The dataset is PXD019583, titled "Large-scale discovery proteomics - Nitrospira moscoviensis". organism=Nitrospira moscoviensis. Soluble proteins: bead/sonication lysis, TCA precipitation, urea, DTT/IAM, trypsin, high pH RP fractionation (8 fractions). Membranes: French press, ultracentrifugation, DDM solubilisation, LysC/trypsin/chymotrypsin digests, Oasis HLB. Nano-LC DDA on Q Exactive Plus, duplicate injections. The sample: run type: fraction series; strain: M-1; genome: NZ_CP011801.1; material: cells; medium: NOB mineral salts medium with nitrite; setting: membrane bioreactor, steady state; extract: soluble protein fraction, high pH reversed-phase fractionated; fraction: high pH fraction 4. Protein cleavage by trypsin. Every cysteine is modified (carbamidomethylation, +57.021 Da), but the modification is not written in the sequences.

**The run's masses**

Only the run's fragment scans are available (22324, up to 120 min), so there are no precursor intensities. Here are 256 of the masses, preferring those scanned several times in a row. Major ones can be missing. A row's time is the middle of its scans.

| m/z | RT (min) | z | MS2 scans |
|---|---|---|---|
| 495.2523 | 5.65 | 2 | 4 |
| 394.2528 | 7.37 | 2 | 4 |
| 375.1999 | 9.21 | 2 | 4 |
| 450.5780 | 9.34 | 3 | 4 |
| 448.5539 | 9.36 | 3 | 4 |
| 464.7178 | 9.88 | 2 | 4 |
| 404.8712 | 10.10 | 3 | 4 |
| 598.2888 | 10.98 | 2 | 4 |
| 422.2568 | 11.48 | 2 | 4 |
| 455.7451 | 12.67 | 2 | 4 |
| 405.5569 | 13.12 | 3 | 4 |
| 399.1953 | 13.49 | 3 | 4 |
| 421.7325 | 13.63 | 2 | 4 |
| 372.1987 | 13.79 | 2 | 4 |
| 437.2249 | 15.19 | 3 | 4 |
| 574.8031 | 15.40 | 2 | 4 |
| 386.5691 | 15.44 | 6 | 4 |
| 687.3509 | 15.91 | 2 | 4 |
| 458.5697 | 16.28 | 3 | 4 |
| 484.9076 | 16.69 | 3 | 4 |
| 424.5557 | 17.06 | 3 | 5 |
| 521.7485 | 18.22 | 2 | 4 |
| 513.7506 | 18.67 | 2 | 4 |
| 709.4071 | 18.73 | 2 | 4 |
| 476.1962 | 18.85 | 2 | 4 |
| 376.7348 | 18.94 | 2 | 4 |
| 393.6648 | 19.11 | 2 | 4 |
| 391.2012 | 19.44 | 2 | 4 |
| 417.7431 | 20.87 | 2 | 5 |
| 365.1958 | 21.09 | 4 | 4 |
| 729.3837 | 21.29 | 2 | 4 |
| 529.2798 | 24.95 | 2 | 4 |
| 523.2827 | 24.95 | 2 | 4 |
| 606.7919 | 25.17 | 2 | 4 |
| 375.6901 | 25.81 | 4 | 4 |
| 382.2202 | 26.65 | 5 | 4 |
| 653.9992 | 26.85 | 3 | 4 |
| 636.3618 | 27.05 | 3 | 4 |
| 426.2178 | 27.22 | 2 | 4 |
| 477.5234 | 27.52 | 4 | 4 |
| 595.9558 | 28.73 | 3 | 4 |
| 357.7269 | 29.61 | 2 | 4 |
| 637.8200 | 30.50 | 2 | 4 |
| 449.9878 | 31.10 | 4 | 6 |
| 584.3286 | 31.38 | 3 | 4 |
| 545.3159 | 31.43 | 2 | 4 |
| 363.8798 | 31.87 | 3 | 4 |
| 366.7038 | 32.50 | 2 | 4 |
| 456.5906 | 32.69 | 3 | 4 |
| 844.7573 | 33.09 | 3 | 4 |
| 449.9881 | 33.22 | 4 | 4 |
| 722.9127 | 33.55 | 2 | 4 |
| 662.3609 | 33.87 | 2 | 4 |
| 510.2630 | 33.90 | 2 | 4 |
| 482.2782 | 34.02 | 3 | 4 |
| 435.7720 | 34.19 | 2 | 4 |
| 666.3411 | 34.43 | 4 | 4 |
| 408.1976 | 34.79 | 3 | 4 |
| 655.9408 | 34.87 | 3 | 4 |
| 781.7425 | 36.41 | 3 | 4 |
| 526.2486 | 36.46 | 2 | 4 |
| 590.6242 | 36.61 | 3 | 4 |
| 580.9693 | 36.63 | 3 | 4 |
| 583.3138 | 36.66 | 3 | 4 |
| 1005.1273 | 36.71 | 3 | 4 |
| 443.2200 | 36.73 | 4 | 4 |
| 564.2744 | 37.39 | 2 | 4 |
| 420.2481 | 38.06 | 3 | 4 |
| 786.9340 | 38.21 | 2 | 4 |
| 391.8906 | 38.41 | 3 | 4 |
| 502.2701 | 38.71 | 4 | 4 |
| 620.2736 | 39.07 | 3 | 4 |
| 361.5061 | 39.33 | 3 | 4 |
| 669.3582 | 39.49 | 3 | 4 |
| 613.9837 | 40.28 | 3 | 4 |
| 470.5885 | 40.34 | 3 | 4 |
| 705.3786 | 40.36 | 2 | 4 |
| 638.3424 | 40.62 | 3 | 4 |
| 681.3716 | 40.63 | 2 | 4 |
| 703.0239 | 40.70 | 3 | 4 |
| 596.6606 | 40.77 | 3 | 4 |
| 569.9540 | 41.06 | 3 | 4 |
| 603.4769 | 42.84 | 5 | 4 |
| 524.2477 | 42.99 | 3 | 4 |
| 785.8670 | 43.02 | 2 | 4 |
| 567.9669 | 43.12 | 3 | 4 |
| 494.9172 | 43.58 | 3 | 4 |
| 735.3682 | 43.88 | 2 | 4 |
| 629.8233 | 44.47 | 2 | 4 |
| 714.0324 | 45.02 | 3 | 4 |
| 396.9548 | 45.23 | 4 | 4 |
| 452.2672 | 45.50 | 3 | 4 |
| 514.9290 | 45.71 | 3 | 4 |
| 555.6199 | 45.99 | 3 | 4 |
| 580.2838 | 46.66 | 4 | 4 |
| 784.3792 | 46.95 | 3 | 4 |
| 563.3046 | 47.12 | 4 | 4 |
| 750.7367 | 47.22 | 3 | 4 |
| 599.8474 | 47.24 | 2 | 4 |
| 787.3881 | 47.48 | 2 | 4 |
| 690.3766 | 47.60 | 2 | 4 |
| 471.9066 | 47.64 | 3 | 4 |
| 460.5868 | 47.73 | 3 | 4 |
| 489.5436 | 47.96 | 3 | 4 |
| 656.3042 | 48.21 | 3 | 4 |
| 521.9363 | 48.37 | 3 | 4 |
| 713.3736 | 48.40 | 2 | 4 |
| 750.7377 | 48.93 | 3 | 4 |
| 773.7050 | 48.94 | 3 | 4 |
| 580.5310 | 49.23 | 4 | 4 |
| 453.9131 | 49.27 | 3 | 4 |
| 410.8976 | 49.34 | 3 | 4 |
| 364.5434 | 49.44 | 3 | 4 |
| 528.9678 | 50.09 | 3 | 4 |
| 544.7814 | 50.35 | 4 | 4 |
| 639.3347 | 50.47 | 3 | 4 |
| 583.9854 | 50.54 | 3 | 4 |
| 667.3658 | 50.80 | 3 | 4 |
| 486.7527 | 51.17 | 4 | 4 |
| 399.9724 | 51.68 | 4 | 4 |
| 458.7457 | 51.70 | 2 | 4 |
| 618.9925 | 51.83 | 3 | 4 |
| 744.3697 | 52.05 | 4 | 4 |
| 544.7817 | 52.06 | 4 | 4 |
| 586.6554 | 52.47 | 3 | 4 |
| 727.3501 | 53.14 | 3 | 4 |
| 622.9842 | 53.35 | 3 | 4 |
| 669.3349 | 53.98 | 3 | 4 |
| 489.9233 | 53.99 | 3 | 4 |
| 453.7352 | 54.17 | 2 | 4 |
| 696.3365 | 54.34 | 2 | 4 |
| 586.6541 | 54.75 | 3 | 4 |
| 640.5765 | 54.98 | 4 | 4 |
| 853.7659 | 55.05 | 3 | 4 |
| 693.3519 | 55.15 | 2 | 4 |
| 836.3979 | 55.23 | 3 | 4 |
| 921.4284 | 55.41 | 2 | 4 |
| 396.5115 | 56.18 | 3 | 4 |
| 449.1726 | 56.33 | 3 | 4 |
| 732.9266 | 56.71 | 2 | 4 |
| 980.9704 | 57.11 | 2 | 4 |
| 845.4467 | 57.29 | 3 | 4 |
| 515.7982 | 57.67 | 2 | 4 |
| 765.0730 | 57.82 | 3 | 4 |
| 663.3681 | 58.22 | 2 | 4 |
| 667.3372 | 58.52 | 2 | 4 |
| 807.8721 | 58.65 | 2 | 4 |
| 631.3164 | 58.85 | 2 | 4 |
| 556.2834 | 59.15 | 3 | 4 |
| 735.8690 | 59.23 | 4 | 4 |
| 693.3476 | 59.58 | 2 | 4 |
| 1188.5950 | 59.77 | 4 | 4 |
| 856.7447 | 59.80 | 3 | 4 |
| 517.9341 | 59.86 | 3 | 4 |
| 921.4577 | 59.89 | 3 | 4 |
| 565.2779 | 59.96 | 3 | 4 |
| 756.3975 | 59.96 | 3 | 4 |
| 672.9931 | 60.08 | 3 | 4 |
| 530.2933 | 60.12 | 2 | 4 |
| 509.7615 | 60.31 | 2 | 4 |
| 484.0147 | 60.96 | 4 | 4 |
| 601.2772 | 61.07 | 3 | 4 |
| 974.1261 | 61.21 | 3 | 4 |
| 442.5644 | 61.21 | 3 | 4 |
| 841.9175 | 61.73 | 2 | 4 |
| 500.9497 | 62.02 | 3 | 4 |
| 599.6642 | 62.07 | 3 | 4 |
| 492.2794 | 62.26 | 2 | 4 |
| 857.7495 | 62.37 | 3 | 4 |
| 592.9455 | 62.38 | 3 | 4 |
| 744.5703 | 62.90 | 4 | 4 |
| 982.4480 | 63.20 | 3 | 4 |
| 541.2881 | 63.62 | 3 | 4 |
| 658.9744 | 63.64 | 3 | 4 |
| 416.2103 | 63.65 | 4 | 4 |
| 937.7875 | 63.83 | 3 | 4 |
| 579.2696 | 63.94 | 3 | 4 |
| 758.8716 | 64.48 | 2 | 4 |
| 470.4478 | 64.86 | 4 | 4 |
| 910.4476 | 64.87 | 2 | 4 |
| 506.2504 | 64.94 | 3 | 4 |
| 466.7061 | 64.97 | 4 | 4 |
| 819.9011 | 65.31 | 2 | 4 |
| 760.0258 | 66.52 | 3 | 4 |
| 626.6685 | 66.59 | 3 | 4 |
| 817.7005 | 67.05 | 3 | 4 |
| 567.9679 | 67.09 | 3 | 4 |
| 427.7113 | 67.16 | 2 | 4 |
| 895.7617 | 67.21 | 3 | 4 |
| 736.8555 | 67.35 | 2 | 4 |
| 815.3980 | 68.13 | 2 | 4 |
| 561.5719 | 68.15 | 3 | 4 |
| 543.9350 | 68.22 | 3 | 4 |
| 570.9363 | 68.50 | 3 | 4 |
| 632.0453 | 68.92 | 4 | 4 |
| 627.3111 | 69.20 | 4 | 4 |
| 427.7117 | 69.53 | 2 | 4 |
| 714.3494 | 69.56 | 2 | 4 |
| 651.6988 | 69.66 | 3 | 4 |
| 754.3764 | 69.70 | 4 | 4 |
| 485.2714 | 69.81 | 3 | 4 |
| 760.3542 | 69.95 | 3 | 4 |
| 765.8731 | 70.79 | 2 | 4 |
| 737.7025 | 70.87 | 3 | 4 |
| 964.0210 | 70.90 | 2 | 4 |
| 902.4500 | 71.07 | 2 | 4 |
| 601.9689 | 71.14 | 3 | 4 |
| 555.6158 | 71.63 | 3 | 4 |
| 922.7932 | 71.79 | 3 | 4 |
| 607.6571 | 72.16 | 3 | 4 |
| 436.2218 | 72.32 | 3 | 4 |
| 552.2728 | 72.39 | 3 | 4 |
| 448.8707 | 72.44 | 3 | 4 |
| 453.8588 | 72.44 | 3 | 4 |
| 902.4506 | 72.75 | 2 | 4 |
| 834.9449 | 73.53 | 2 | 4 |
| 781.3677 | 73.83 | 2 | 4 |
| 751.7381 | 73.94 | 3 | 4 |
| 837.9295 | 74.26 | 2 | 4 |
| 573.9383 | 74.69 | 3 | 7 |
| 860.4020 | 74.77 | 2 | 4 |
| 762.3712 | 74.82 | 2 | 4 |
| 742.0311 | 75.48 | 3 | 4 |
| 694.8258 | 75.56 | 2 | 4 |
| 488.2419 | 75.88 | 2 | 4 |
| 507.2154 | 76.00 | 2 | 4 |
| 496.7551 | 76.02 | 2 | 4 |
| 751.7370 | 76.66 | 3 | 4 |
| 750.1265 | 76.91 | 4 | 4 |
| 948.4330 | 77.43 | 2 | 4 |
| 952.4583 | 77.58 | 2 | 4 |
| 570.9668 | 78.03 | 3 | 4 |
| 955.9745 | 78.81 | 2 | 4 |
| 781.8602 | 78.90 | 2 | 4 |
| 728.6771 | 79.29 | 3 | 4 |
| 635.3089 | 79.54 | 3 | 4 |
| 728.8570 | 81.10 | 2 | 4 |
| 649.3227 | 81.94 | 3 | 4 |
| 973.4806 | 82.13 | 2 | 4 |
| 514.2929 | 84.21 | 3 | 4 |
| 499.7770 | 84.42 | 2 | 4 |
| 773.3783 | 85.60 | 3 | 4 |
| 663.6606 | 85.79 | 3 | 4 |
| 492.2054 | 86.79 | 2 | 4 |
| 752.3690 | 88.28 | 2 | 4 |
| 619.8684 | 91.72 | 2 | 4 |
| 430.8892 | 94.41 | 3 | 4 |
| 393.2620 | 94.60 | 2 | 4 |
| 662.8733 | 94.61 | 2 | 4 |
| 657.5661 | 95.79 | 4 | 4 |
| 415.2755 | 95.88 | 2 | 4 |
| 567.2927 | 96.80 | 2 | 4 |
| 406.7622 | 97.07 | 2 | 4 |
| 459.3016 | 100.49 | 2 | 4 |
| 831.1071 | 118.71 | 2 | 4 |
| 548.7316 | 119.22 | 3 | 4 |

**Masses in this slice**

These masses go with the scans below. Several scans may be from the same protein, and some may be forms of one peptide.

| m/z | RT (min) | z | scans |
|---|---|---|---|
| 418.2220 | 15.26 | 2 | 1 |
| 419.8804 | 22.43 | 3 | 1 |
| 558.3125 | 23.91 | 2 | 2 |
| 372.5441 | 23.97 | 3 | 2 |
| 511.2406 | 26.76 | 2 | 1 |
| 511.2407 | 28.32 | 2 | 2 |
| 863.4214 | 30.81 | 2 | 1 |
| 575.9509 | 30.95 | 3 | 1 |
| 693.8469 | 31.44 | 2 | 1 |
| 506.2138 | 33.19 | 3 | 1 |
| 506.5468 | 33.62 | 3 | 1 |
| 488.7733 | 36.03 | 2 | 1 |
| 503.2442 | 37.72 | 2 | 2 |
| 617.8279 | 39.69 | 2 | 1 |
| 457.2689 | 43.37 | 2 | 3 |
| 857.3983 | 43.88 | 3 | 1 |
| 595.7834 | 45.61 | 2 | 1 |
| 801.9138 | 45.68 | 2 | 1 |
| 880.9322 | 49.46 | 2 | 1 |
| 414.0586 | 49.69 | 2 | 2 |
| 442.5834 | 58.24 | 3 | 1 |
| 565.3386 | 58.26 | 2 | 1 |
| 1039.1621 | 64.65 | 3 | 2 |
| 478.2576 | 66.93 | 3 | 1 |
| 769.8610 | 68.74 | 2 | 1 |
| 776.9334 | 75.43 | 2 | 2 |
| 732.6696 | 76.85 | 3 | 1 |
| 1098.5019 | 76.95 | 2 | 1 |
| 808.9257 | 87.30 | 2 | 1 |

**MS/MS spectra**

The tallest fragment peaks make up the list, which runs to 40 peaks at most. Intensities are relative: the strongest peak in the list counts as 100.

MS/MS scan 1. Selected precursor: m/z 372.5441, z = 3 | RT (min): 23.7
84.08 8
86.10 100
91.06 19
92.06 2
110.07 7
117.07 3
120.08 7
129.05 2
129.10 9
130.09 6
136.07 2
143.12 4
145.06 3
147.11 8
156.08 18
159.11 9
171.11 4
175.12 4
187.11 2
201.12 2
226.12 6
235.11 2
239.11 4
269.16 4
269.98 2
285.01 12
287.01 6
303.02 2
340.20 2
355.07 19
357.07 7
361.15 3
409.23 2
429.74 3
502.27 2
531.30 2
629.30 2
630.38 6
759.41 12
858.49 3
Putative peptide: IGSVEVRPMK
Assignment confidence: 0.99
From: YCII-related domain-containing protein (NITMOv2_0457, A0A0K2G7F8)
Interpreted peaks: 147.11 is y1 | 531.30 is y4 | 630.38 is y5 | 759.41 is y6 | 858.49 is y7 | 429.74 is y7 2+ | 171.11 is b2 | 129.10 is y1-H2O | 130.09 is y1-NH3 | 143.12 is a2 | 117.07 is int GS-CO | 145.06 is int GS | 159.11 is int SV-CO | 187.11 is int SV | 84.08 is K-NH3 immonium | 86.10 is L/I immonium

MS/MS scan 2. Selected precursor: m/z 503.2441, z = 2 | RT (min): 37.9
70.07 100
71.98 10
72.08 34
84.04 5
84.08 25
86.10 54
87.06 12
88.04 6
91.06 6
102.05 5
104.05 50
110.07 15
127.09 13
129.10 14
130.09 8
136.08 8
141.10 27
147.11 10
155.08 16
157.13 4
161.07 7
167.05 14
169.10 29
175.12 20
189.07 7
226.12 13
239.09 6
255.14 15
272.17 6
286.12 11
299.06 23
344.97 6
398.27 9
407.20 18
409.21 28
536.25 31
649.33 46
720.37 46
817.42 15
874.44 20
Putative peptide: MGPALETMR
Assignment confidence: 0.99
From: O-methyltransferase MdmC (mdmC, A0A0K2G8R7)
Interpreted peaks: 175.12 is y1 | 407.20 is y3 | 536.25 is y4 | 649.33 is y5 | 720.37 is y6 | 817.42 is y7 | 409.21 is y7 2+ | 874.44 is y8 | 189.07 is b2 | 286.12 is b3 | 161.07 is a2 | 127.09 is int GP-CO | 141.10 is int PA-CO | 155.08 is int GP | 169.10 is int PA | 226.12 is int GPA | 70.07 is P immonium | 84.04 is E-H2O immonium | 86.10 is L/I immonium | 102.05 is E immonium | 104.05 is M immonium

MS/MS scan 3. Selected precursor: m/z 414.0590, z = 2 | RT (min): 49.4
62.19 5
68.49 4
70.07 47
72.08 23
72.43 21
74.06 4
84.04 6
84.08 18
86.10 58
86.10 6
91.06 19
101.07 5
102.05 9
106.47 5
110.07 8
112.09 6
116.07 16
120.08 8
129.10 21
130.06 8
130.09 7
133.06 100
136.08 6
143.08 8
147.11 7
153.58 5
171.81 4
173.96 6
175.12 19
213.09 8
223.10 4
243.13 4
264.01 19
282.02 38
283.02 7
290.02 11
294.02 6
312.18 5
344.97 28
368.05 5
Putative peptide: no peptide assigned

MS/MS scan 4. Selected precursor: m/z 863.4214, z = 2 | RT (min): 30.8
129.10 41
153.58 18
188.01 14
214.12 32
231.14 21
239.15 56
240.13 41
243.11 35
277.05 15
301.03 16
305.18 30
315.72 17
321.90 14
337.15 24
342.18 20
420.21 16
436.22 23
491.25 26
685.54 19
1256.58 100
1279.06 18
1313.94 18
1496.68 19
Putative peptide: VNQKPTTMTSFADGTK
Assignment confidence: 0.90
From: Oxidoreductase domain protein (NITMOv2_3407, A0A0K2GG17)
Interpreted peaks: 305.18 is y3 | 420.21 is y4 | 491.25 is y5 | 1256.58 is y12 | 214.12 is b2 | 342.18 is b3 | 129.10 is y1-H2O

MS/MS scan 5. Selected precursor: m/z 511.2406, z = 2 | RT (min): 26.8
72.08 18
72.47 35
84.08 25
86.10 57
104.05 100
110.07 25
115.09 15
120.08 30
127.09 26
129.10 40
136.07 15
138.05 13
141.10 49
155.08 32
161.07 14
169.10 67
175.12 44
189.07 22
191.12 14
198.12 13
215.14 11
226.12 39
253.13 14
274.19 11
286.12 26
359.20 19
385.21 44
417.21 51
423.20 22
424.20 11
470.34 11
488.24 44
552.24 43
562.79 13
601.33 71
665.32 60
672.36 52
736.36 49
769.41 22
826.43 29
Relative to scan 2, this peptide measures about 15.99 Da heavier. The peaks in common include that scan's b2, b3 and y1. Moved by the same mass, divided by the ion's charge: that scan's y3 to 423.20, y4 to 552.24, y5 to 665.32, y6 to 736.36, y7 2+ to 417.21.
Putative peptide: MGPALETM[Oxidation]R
Assignment confidence: 0.99
From: O-methyltransferase MdmC (mdmC, A0A0K2G8R7)
Interpreted peaks: 175.12 is y1 | 423.20 is y3 | 552.24 is y4 | 665.32 is y5 | 736.36 is y6 | 417.21 is y7 2+ | 189.07 is b2 | 286.12 is b3 | 359.20 is y3-CH4SO | 488.24 is y4-CH4SO | 601.33 is y5-CH4SO | 672.36 is y6-CH4SO | 385.21 is y7-CH4SO 2+ | 161.07 is a2 | 226.12 is int GPA | 86.10 is L/I immonium | 104.05 is M immonium

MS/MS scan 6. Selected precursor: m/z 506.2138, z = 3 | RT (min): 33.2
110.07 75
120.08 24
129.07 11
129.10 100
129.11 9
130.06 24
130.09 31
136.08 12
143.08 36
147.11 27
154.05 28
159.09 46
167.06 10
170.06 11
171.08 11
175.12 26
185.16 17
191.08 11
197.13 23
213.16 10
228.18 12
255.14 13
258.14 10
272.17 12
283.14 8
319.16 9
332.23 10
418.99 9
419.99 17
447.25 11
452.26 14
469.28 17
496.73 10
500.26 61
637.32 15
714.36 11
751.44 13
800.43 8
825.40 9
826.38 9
Putative peptide: SM[Oxidation]DAGDTWHPMPR
Assignment confidence: 0.90
From: Sortilin N-terminal domain-containing protein (NITMOv2_0612, A0A0K2G7W5)
Interpreted peaks: 175.12 is y1 | 272.17 is y2 | 500.26 is y4 | 637.32 is y5 | 319.16 is y5 2+ | 255.14 is y2-NH3 | 171.08 is b2-CH4SO | 110.07 is H immonium | 159.09 is W immonium

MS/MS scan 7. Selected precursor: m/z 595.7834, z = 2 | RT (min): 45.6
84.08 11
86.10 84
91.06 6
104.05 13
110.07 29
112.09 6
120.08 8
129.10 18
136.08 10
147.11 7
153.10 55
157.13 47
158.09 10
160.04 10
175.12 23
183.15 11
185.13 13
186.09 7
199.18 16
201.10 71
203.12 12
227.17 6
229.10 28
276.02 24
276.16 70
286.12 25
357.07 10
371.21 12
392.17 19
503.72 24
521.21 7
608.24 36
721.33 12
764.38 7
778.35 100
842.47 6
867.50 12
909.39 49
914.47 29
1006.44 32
Putative peptide: ALPMGLSEGCR
Assignment confidence: 0.99
From: Oxidoreductase domain protein (NITMOv2_3407, A0A0K2GG17)
Interpreted peaks: 175.12 is y1 | 392.17 is y3 | 521.21 is y4 | 608.24 is y5 | 721.33 is y6 | 778.35 is y7 | 909.39 is y8 | 1006.44 is y9 | 503.72 is y9 2+ | 185.13 is b2 | 158.09 is y1-NH3 | 157.13 is a2 | 201.10 is int PM-CO | 229.10 is int PM | 286.12 is int PMG | 86.10 is L/I immonium | 104.05 is M immonium | 112.09 is R-NH3 immonium

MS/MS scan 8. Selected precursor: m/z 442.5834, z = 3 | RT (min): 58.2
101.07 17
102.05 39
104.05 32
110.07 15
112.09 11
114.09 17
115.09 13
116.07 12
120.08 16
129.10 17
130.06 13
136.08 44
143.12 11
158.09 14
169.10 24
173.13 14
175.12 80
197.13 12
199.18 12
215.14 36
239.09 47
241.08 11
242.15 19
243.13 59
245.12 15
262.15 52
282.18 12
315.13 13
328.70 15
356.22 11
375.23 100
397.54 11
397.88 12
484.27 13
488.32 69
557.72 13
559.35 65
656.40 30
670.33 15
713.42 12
Putative peptide: IELQEGPALISR
Assignment confidence: 0.99
From: Cation efflux system protein CzcA (czcA, A0A0K2GDU9)
Interpreted peaks: 175.12 is y1 | 262.15 is y2 | 375.23 is y3 | 488.32 is y4 | 559.35 is y5 | 656.40 is y6 | 328.70 is y6 2+ | 713.42 is y7 | 243.13 is b2 | 356.22 is b3 | 484.27 is b4 | 670.33 is b6 | 158.09 is y1-NH3 | 245.12 is y2-NH3 | 215.14 is a2 | 169.10 is int PA | 242.15 is int LQ | 282.18 is int PAL | 315.13 is int QEG | 101.07 is Q immonium | 102.05 is E immonium | 112.09 is R-NH3 immonium

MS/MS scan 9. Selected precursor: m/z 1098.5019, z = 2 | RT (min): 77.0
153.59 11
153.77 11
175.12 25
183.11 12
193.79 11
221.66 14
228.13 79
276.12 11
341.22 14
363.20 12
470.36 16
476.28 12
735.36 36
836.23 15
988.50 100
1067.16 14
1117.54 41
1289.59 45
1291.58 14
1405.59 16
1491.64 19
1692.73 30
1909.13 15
Putative peptide: AGVIYSNSDGDEPGVAMNMLR
Assignment confidence: 0.90
From: Oxidoreductase domain protein (NITMOv2_3407, A0A0K2GG17)
Interpreted peaks: 175.12 is y1 | 735.36 is y6 | 988.50 is y9 | 1117.54 is y10 | 1289.59 is y12 | 1491.64 is y14 | 1692.73 is y16 | 228.13 is b3 | 341.22 is b4

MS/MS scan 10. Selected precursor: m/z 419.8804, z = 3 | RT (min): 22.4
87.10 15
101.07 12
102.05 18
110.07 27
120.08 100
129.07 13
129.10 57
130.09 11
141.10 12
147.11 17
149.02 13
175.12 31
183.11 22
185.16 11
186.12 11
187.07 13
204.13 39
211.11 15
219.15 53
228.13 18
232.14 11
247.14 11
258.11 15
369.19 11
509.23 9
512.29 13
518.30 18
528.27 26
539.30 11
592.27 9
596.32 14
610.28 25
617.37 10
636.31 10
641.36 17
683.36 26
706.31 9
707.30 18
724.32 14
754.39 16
Putative peptide: FVAGEASGGLHGR
Assignment confidence: 0.99
From: Succinate dehydrogenase/fumarate reductase, flavoprotein subunit (sdhA or nadB, A0A0K2G833)
Interpreted peaks: 175.12 is y1 | 232.14 is y2 | 369.19 is y3 | 539.30 is y5 | 596.32 is y6 | 683.36 is y7 | 754.39 is y8 | 247.14 is b2 | 219.15 is a2 | 228.13 is int VAG | 258.11 is int AGE | 102.05 is E immonium | 110.07 is H immonium | 120.08 is F immonium

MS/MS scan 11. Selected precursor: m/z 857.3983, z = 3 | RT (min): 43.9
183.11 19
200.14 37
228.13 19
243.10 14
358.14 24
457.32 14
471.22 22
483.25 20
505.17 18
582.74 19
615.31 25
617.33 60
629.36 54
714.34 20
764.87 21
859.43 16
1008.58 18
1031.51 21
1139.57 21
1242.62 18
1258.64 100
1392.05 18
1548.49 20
Putative peptide: unassigned

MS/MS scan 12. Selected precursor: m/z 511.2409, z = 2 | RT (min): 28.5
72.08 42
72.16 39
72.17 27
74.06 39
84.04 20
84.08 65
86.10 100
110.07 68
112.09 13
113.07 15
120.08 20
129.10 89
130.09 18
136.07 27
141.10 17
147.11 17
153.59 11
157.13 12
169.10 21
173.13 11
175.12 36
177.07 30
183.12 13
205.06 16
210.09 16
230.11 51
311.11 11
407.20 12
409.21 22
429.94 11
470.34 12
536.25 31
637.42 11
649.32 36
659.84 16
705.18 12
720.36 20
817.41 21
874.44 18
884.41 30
Relative to scan 2, this peptide measures about 15.99 Da heavier. Shared peaks include that scan's y1, y3, y4, y5, y6, y7, y7 2+ and y8. Shifted by that mass: scan 2's b2 to 205.06.
Putative peptide: M[Oxidation]GPALETMR
Assignment confidence: 0.99
From: O-methyltransferase MdmC (mdmC, A0A0K2G8R7)
Interpreted peaks: 175.12 is y1 | 407.20 is y3 | 536.25 is y4 | 649.32 is y5 | 720.36 is y6 | 817.41 is y7 | 409.21 is y7 2+ | 874.44 is y8 | 205.06 is b2 | 177.07 is a2 | 74.06 is T immonium | 84.04 is E-H2O immonium | 86.10 is L/I immonium | 112.09 is R-NH3 immonium

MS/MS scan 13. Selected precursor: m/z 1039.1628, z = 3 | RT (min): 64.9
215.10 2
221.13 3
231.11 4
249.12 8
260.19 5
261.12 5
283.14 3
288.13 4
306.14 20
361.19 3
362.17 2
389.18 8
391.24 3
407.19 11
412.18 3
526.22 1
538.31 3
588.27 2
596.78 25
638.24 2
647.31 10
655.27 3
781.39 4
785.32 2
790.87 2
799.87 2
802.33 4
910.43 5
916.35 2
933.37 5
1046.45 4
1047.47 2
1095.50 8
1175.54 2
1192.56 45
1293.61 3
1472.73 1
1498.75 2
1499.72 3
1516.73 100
Putative peptide: AAYTSAGVTDVTIVESCDALEQAM[Oxidation]RRQR with an M+1 precursor
Assignment confidence: 0.40
From: Oxidoreductase domain protein (NITMOv2_3407, A0A0K2GG17), if the peptide is right
Interpreted peaks: 306.14 is b3 | 407.19 is b4 | 288.13 is b3-H2O | 389.18 is b4-H2O

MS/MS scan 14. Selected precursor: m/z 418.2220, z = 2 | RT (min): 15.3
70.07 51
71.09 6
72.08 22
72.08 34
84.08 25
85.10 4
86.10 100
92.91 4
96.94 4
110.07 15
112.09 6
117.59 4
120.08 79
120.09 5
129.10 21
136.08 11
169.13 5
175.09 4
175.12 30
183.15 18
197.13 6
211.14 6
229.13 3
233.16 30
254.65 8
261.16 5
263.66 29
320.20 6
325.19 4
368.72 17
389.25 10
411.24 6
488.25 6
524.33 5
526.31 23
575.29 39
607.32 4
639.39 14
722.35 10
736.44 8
Putative peptide: LFSQNAR
Assignment confidence: 0.70
From: Methyltransferase type 11 domain-containing protein (NITMOv2_3505, A0A0K2GH13), if the peptide is right
Interpreted peaks: 175.12 is y1 | 488.25 is y4 | 575.29 is y5 | 722.35 is y6 | 261.16 is b2 | 229.13 is y2-NH3 | 233.16 is a2 | 320.20 is a3 | 86.10 is L/I immonium | 112.09 is R-NH3 immonium | 120.08 is F immonium
Looks chimeric with: VPLHTLR [z=2] - 197.13 is b2 | 389.25 is y3 | 526.31 is y4 | 639.39 is y5 | 736.44 is y6

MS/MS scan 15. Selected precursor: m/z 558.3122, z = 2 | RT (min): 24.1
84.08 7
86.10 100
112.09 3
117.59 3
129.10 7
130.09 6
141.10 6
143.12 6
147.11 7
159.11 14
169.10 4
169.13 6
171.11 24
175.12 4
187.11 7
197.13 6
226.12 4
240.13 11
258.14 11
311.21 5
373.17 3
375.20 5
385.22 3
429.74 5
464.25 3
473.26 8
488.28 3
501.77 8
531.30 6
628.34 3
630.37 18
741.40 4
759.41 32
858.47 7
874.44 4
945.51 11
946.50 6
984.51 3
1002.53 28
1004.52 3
Same neutral mass as scan 1, at another charge and at about the same time. Shared peaks include scan 1's b2, y1, y4, y5, y6, y7 and y7 2+.
Putative peptide: IGSVEVRPMK
Assignment confidence: 0.99
From: YCII-related domain-containing protein (NITMOv2_0457, A0A0K2G7F8)
Interpreted peaks: 147.11 is y1 | 375.20 is y3 | 531.30 is y4 | 630.37 is y5 | 759.41 is y6 | 858.47 is y7 | 429.74 is y7 2+ | 945.51 is y8 | 473.26 is y8 2+ | 1002.53 is y9 | 501.77 is y9 2+ | 171.11 is b2 | 258.14 is b3 | 129.10 is y1-H2O | 130.09 is y1-NH3 | 741.40 is y6-H2O | 464.25 is y8-H2O 2+ | 240.13 is b3-H2O | 143.12 is a2 | 159.11 is int SV-CO | 169.10 is int SV-H2O | 187.11 is int SV | 373.17 is int GSVE | 385.22 is int EVR | 84.08 is K-NH3 immonium | 86.10 is L/I immonium | 112.09 is R-NH3 immonium

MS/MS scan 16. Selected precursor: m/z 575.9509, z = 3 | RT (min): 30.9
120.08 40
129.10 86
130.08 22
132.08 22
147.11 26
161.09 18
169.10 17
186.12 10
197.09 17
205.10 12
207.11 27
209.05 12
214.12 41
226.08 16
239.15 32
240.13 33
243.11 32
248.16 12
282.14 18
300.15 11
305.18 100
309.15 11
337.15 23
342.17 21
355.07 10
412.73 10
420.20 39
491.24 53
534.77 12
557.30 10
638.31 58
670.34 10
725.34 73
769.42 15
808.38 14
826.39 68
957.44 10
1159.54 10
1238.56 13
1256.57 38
Same neutral mass as scan 4, in a different charge state and at about the same time. Shared peaks include that scan's b2, b3, y3, y4, y5 and y12.
Putative peptide: VNQKPTTMTSFADGTK
Assignment confidence: 0.99
From: Oxidoreductase domain protein (NITMOv2_3407, A0A0K2GG17)
Interpreted peaks: 147.11 is y1 | 248.16 is y2 | 305.18 is y3 | 420.20 is y4 | 491.24 is y5 | 638.31 is y6 | 725.34 is y7 | 826.39 is y8 | 957.44 is y9 | 1256.57 is y12 | 214.12 is b2 | 342.17 is b3 | 769.42 is b7 | 129.10 is y1-H2O | 130.08 is y1-NH3 | 808.38 is y8-H2O | 1238.56 is y12-H2O | 197.09 is b2-NH3 | 186.12 is a2 | 243.11 is int NQ | 282.14 is int PTT-H2O | 300.15 is int PTT | 120.08 is F immonium

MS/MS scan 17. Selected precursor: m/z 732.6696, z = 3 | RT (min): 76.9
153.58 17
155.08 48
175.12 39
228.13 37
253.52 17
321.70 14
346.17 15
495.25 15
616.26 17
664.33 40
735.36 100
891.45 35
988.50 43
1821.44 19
The same neutral mass as scan 9, in a different charge state and at about the same time. Shared peaks include scan 9's b3, y1, y6 and y9.
Putative peptide: AGVIYSNSDGDEPGVAMNMLR
Assignment confidence: 0.90
From: Oxidoreductase domain protein (NITMOv2_3407, A0A0K2GG17)
Interpreted peaks: 175.12 is y1 | 664.33 is y5 | 735.36 is y6 | 891.45 is y8 | 988.50 is y9 | 228.13 is b3 | 155.08 is int PG

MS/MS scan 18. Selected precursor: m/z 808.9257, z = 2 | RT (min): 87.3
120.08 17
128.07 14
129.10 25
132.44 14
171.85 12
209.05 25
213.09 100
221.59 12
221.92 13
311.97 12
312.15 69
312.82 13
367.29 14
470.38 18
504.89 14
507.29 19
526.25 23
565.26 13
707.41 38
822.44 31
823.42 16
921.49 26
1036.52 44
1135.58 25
Putative peptide: GLPDVVDVN[Deamidated]SIGGFVK
Assignment confidence: 0.90
From: Cation efflux system protein CzcA (czcA, A0A0K2GDU9)
Interpreted peaks: 507.29 is y5 | 707.41 is y7 | 822.44 is y8 | 921.49 is y9 | 1036.52 is y10 | 1135.58 is y11 | 129.10 is y1-H2O | 312.15 is int PDV | 526.25 is int PDVVD | 120.08 is F immonium

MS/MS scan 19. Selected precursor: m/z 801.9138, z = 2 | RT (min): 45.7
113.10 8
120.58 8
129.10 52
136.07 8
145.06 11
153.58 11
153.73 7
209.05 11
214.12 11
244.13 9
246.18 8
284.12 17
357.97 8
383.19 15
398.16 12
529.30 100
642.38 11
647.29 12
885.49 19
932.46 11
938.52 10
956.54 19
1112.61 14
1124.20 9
Putative peptide: KDGSWILEYQHVK
Assignment confidence: 0.60
From: DUF4412 domain-containing protein (NITMOv2_4542, A0A0K2GJ11), if the peptide is right
Interpreted peaks: 246.18 is y2 | 244.13 is b2 | 129.10 is y1-H2O | 284.12 is b3-NH3 | 136.07 is Y immonium

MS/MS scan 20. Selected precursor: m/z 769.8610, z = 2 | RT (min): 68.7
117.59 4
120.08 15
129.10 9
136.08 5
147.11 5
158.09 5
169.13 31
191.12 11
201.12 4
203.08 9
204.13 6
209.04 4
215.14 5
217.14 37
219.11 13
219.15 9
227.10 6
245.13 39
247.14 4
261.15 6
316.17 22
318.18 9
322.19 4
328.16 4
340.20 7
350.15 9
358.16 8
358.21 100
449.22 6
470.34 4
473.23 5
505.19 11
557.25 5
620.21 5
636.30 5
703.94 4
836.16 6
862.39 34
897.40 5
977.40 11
Putative peptide: IMAFVDPEYDPGGK
Assignment confidence: 0.99
From: Peptidoglycan glycosyltransferase RodA (mrdB, A0A0K2G9N1)
Interpreted peaks: 147.11 is y1 | 204.13 is y2 | 261.15 is y3 | 358.21 is y4 | 473.23 is y5 | 636.30 is y6 | 862.39 is y8 | 977.40 is y9 | 245.13 is b2 | 316.17 is b3 | 129.10 is y1-H2O | 340.20 is y4-H2O | 217.14 is a2 | 191.12 is int AF-CO | 203.08 is int MA | 219.11 is int AF | 219.15 is int FV-CO | 227.10 is int PE | 247.14 is int FV | 318.18 is int AFV | 350.15 is int MAF | 449.22 is int MAFV | 505.19 is int DPEY | 120.08 is F immonium | 136.08 is Y immonium

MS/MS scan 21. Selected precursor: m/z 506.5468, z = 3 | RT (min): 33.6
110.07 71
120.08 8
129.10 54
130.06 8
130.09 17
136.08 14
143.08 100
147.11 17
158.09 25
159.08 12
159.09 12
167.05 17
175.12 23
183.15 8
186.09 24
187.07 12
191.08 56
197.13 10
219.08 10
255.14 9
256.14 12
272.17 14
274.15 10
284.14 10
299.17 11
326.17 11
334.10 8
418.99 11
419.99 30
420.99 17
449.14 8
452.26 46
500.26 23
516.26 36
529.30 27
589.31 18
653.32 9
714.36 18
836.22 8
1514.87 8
Putative peptide: SMDAGDTWHPM[Oxidation]PR with an M+1 precursor
Assignment confidence: 0.95
From: Sortilin N-terminal domain-containing protein (NITMOv2_0612, A0A0K2G7W5)
Interpreted peaks: 175.12 is y1 | 272.17 is y2 | 516.26 is y4 | 653.32 is y5 | 219.08 is b2 | 334.10 is b3 | 158.09 is y1-NH3 | 255.14 is y2-NH3 | 452.26 is y4-CH4SO | 589.31 is y5-CH4SO | 191.08 is a2 | 110.07 is H immonium | 159.09 is W immonium

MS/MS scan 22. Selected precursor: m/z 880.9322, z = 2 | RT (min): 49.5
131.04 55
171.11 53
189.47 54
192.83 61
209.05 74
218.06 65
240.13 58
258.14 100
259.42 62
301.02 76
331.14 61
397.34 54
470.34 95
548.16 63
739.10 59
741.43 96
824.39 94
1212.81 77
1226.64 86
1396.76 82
Against scan 15, the neutral mass is about 645.24 Da heavier. Recurring here: that scan's b2 and b3. Shifted by that mass, divided by the ion's charge: scan 15's y9 2+ to 824.39 (y15 2+ here).
Putative peptide: IGSVEVRPMKELGCAD
Assignment confidence: 0.90
From: YCII-related domain-containing protein (NITMOv2_0457, A0A0K2G7F8)
Interpreted peaks: 824.39 is y15 2+ | 171.11 is b2 | 258.14 is b3 | 741.43 is b7 | 1226.64 is b11 | 1396.76 is b13 | 240.13 is b3-H2O | 331.14 is int LGC

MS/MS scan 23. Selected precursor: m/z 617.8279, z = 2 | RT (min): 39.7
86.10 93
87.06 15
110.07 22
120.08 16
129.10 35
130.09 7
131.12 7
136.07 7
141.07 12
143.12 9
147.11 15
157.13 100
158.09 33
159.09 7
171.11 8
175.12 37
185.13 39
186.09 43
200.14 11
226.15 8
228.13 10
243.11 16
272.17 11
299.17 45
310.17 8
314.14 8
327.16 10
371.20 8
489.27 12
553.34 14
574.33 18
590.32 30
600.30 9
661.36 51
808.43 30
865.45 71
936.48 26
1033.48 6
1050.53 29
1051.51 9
Putative peptide: AINAGFATTNVR
Assignment confidence: 0.99
From: Sortilin N-terminal domain-containing protein (NITMOv2_0612, A0A0K2G7W5)
Interpreted peaks: 175.12 is y1 | 489.27 is y4 | 590.32 is y5 | 661.36 is y6 | 808.43 is y7 | 865.45 is y8 | 936.48 is y9 | 1050.53 is y10 | 185.13 is b2 | 299.17 is b3 | 158.09 is y1-NH3 | 371.20 is y3-NH3 | 157.13 is a2 | 186.09 is int NA | 200.14 is int IN-CO | 228.13 is int IN | 243.11 is int NAG | 86.10 is L/I immonium | 87.06 is N immonium | 120.08 is F immonium

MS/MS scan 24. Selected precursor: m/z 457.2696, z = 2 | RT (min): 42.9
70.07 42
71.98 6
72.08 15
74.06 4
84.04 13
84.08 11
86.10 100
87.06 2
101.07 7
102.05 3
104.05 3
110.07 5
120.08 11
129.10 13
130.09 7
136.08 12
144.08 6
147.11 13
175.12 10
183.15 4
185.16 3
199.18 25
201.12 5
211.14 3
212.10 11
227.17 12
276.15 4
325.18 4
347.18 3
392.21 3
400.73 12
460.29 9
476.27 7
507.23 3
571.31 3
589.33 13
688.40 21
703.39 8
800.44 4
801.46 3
Putative peptide: LPNISLEK
Assignment confidence: 0.99
From: Cation efflux system protein CzcA (czcA, A0A0K2GDU9)
Interpreted peaks: 147.11 is y1 | 276.15 is y2 | 476.27 is y4 | 703.39 is y6 | 800.44 is y7 | 400.73 is y7 2+ | 211.14 is b2 | 325.18 is b3 | 129.10 is y1-H2O | 130.09 is y1-NH3 | 392.21 is y7-NH3 2+ | 183.15 is a2 | 201.12 is int IS | 212.10 is int PN | 70.07 is P immonium | 84.04 is E-H2O immonium | 84.08 is K-NH3 immonium | 86.10 is L/I immonium | 87.06 is N immonium | 102.05 is E immonium

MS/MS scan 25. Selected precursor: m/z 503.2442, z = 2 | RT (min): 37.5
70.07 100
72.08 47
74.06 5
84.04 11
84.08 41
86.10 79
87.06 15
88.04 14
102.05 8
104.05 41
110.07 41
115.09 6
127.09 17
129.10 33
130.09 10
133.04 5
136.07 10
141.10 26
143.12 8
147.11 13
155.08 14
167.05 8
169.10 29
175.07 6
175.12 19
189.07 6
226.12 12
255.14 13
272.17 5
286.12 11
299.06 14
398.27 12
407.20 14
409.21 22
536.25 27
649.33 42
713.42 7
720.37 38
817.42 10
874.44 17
Same precursor as scan 2 and at about the same time. The peaks in common include that scan's y1, y3, y4, y5, y6, y7, y7 2+ and y8.
Putative peptide: MGPALETMR
Assignment confidence: 0.99
From: O-methyltransferase MdmC (mdmC, A0A0K2G8R7)
Interpreted peaks: 175.12 is y1 | 407.20 is y3 | 536.25 is y4 | 649.33 is y5 | 720.37 is y6 | 817.42 is y7 | 409.21 is y7 2+ | 874.44 is y8 | 189.07 is b2 | 286.12 is b3 | 127.09 is int GP-CO | 141.10 is int PA-CO | 155.08 is int GP | 169.10 is int PA | 226.12 is int GPA | 70.07 is P immonium | 74.06 is T immonium | 84.04 is E-H2O immonium | 86.10 is L/I immonium | 102.05 is E immonium | 104.05 is M immonium

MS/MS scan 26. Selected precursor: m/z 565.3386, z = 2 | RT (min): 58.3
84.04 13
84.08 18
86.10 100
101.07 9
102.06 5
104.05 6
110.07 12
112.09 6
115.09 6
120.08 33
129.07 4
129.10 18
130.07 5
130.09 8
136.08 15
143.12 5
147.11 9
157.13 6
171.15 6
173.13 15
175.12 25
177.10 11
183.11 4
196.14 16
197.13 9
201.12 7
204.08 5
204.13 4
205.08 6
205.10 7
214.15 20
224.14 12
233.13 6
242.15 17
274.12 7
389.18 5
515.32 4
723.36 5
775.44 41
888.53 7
Putative peptide: QIIPYQIVR
Assignment confidence: 0.95
From: Uncharacterized protein (NITMOv2_2068, A0A0K2GC11)
Interpreted peaks: 175.12 is y1 | 515.32 is y4 | 775.44 is y6 | 888.53 is y7 | 242.15 is b2 | 224.14 is b2-H2O | 101.07 is a1 | 214.15 is a2 | 389.18 is int PYQ | 84.04 is Q-NH3 immonium | 86.10 is L/I immonium | 112.09 is R-NH3 immonium | 136.08 is Y immonium

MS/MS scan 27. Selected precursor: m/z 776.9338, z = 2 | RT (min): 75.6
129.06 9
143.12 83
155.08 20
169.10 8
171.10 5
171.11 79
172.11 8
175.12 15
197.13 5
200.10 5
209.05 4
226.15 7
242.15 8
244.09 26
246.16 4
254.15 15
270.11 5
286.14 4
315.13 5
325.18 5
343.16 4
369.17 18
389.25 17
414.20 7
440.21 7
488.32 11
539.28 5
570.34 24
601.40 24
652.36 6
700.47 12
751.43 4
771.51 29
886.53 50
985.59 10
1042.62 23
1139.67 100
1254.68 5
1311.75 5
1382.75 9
Putative peptide: AVAGDPGVDAVLVTIR
Assignment confidence: 0.99
From: O-methyltransferase MdmC (mdmC, A0A0K2G8R7)
Interpreted peaks: 175.12 is y1 | 389.25 is y3 | 488.32 is y4 | 601.40 is y5 | 700.47 is y6 | 771.51 is y7 | 886.53 is y8 | 985.59 is y9 | 1042.62 is y10 | 1139.67 is y11 | 570.34 is y11 2+ | 1382.75 is y14 | 171.11 is b2 | 242.15 is b3 | 414.20 is b5 | 143.12 is a2 | 129.06 is int AG | 155.08 is int PG | 244.09 is int AGD | 254.15 is int PGV | 270.11 is int GDP | 286.14 is int VDA | 343.16 is int VAGD | 369.17 is int DPGV | 440.21 is int PGVDA | 539.28 is int PGVDAV

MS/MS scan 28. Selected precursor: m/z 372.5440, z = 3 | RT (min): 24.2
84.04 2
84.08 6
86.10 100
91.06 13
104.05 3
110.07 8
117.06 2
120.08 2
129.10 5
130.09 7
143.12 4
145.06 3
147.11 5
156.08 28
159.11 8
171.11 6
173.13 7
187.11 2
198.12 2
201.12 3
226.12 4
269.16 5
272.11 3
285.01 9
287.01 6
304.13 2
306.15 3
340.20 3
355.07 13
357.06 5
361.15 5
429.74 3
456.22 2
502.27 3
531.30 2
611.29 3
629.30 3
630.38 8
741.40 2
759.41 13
Same precursor as scan 1 and at about the same time. Recurring here: scan 1's b2, y1, y4, y5, y6 and y7 2+.
Putative peptide: IGSVEVRPMK
Assignment confidence: 0.99
From: YCII-related domain-containing protein (NITMOv2_0457, A0A0K2G7F8)
Interpreted peaks: 147.11 is y1 | 531.30 is y4 | 630.38 is y5 | 759.41 is y6 | 429.74 is y7 2+ | 171.11 is b2 | 129.10 is y1-H2O | 130.09 is y1-NH3 | 741.40 is y6-H2O | 143.12 is a2 | 117.06 is int GS-CO | 145.06 is int GS | 159.11 is int SV-CO | 187.11 is int SV | 84.04 is E-H2O immonium | 84.08 is K-NH3 immonium | 86.10 is L/I immonium | 104.05 is M immonium

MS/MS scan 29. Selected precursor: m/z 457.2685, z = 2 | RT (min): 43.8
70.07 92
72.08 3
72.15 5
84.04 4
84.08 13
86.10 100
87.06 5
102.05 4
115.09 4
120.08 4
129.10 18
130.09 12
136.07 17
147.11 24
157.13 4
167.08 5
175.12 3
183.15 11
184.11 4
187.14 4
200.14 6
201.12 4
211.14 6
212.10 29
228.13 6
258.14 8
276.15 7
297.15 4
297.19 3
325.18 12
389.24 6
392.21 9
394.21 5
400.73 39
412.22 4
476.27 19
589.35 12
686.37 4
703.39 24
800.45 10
Same precursor as scan 24. Shared peaks include scan 24's b2, b3, y1, y2, y4, y6, y7 and y7 2+.
Putative peptide: LPNISLEK
Assignment confidence: 0.99
From: Cation efflux system protein CzcA (czcA, A0A0K2GDU9)
Interpreted peaks: 147.11 is y1 | 276.15 is y2 | 389.24 is y3 | 476.27 is y4 | 589.35 is y5 | 703.39 is y6 | 800.45 is y7 | 400.73 is y7 2+ | 211.14 is b2 | 325.18 is b3 | 129.10 is y1-H2O | 130.09 is y1-NH3 | 258.14 is y2-H2O | 686.37 is y6-NH3 | 392.21 is y7-NH3 2+ | 183.15 is a2 | 297.19 is a3 | 184.11 is int PN-CO | 200.14 is int NI-CO | 201.12 is int IS | 212.10 is int PN | 228.13 is int NI | 412.22 is int PNIS | 70.07 is P immonium | 84.04 is E-H2O immonium | 84.08 is K-NH3 immonium | 86.10 is L/I immonium | 87.06 is N immonium | 102.05 is E immonium

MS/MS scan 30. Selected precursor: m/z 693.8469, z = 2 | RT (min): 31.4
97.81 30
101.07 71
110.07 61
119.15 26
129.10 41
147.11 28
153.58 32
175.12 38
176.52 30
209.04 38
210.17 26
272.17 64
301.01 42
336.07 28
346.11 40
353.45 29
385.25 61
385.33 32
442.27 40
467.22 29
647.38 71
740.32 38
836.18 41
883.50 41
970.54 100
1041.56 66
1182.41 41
Putative peptide: GCQASHVVYLPR
Assignment confidence: 0.99
From: Methyltransferase type 11 domain-containing protein (NITMOv2_3505, A0A0K2GH13)
Interpreted peaks: 175.12 is y1 | 272.17 is y2 | 385.25 is y3 | 647.38 is y5 | 883.50 is y7 | 442.27 is y7 2+ | 970.54 is y8 | 1041.56 is y9 | 346.11 is b3 | 740.32 is b7 | 101.07 is Q immonium | 110.07 is H immonium

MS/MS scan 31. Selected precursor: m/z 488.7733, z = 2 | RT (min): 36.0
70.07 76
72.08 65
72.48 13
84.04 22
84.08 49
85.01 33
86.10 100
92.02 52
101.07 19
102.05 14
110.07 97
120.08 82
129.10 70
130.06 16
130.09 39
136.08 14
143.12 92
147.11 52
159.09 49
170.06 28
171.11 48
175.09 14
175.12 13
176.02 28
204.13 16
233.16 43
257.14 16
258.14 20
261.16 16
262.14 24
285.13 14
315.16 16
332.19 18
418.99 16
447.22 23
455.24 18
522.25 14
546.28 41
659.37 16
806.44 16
Putative peptide: AVFIVDQGK
Assignment confidence: 0.99
From: Putative Membrane-fusion protein of multidrug efflux transporter (NITMOv2_1476, A0A0K2GAD8)
Interpreted peaks: 147.11 is y1 | 204.13 is y2 | 332.19 is y3 | 447.22 is y4 | 546.28 is y5 | 659.37 is y6 | 806.44 is y7 | 171.11 is b2 | 129.10 is y1-H2O | 130.09 is y1-NH3 | 315.16 is y3-NH3 | 143.12 is a2 | 233.16 is int FI-CO | 261.16 is int FI | 72.08 is V immonium | 84.04 is Q-NH3 immonium | 84.08 is K-NH3 immonium | 86.10 is L/I immonium | 101.07 is Q immonium | 120.08 is F immonium

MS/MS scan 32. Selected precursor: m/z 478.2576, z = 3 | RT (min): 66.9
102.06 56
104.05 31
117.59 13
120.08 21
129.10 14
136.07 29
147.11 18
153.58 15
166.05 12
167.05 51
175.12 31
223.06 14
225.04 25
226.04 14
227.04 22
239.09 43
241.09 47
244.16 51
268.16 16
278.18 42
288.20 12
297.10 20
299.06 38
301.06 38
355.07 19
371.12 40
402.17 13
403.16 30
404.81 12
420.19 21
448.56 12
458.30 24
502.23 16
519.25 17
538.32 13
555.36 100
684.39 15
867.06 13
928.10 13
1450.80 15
Putative peptide: QYQVMVEPGLLR
Assignment confidence: 0.99
From: Cation efflux system protein CzcA (czcA, A0A0K2GDU9)
Interpreted peaks: 175.12 is y1 | 288.20 is y2 | 458.30 is y4 | 555.36 is y5 | 278.18 is y5 2+ | 684.39 is y6 | 420.19 is b3 | 519.25 is b4 | 538.32 is y5-NH3 | 402.17 is b3-H2O | 403.16 is b3-NH3 | 502.23 is b4-NH3 | 268.16 is int PGL | 102.06 is E immonium | 104.05 is M immonium | 136.07 is Y immonium

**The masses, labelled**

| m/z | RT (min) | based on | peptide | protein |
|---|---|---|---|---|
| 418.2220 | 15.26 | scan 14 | LFSQNAR (uncertain) | Methyltransferase type 11 domain-containing protein (A0A0K2GH13), if the peptide is right |
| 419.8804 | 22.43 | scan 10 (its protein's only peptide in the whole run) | FVAGEASGGLHGR | sdhA or nadB (rests on one peptide) |
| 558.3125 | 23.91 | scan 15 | IGSVEVRPMK | YCII-related domain-containing protein (A0A0K2G7F8) |
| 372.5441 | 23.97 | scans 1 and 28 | IGSVEVRPMK | YCII-related domain-containing protein (A0A0K2G7F8) |
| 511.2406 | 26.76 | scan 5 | MGPALETM[Oxidation]R | mdmC |
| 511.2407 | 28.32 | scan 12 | M[Oxidation]GPALETMR | mdmC |
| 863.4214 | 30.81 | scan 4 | VNQKPTTMTSFADGTK | Oxidoreductase domain protein (A0A0K2GG17) |
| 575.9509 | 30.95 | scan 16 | VNQKPTTMTSFADGTK | Oxidoreductase domain protein (A0A0K2GG17) |
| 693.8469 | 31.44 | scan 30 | GCQASHVVYLPR | Methyltransferase type 11 domain-containing protein (A0A0K2GH13) |
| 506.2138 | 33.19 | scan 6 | SM[Oxidation]DAGDTWHPMPR | Sortilin N-terminal domain-containing protein (A0A0K2G7W5) |
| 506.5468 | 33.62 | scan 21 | SMDAGDTWHPM[Oxidation]PR with an M+1 precursor | Sortilin N-terminal domain-containing protein (A0A0K2G7W5) |
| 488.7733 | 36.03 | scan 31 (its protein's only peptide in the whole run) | AVFIVDQGK | Putative Membrane-fusion protein of multidrug efflux transporter (A0A0K2GAD8) (rests on one peptide) |
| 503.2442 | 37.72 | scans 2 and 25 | MGPALETMR | mdmC |
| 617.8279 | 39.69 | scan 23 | AINAGFATTNVR | Sortilin N-terminal domain-containing protein (A0A0K2G7W5) |
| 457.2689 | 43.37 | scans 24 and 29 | LPNISLEK | czcA |
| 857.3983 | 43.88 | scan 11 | unassigned | - |
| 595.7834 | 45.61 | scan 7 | ALPMGLSEGCR | Oxidoreductase domain protein (A0A0K2GG17) |
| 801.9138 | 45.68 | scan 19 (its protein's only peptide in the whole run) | KDGSWILEYQHVK (uncertain) | DUF4412 domain-containing protein (A0A0K2GJ11), if the peptide is right (rests on one peptide) |
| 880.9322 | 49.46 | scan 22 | IGSVEVRPMKELGCAD | YCII-related domain-containing protein (A0A0K2G7F8) |
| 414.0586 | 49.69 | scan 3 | unassigned | - |
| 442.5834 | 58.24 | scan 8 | IELQEGPALISR | czcA |
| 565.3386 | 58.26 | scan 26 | QIIPYQIVR | Uncharacterized protein (A0A0K2GC11) |
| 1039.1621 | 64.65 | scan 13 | AAYTSAGVTDVTIVESCDALEQAM[Oxidation]RRQR with an M+1 precursor (only a guess) | Oxidoreductase domain protein (A0A0K2GG17), if the peptide is right |
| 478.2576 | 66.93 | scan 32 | QYQVMVEPGLLR | czcA |
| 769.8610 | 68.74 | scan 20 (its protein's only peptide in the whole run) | IMAFVDPEYDPGGK | mrdB (rests on one peptide) |
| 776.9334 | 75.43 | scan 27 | AVAGDPGVDAVLVTIR | mdmC |
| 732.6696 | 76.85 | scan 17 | AGVIYSNSDGDEPGVAMNMLR | Oxidoreductase domain protein (A0A0K2GG17) |
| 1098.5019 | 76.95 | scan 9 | AGVIYSNSDGDEPGVAMNMLR | Oxidoreductase domain protein (A0A0K2GG17) |
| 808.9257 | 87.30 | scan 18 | GLPDVVDVN[Deamidated]SIGGFVK | czcA |

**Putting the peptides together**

- Scans 1, 15, 22 and 28: 2 peptides of YCII-related domain-containing protein (NITMOv2_0457, A0A0K2G7F8). These scans cover residues 104-119 of its 119 residues.
- Scans 2, 5, 12, 25 and 27: 2 peptides of O-methyltransferase MdmC (mdmC, A0A0K2G8R7). These scans cover residues 116-124 and 189-204 of its 213 residues.
- Scans 4, 7, 9, 16 and 17: 3 peptides of Oxidoreductase domain protein (NITMOv2_3407, A0A0K2GG17). These scans cover residues 150-170, 205-220 and 379-389 of its 426 residues. Scan 13 may belong here too.
- Scans 6, 21 and 23: 2 peptides of Sortilin N-terminal domain-containing protein (NITMOv2_0612, A0A0K2G7W5). These scans cover residues 286-297 and 321-333 of its 338 residues.
- Scans 8, 18, 24, 29 and 32: 4 peptides of Cation efflux system protein CzcA (czcA, A0A0K2GDU9). These scans cover residues 177-204, 576-583 and 804-815 of its 1055 residues.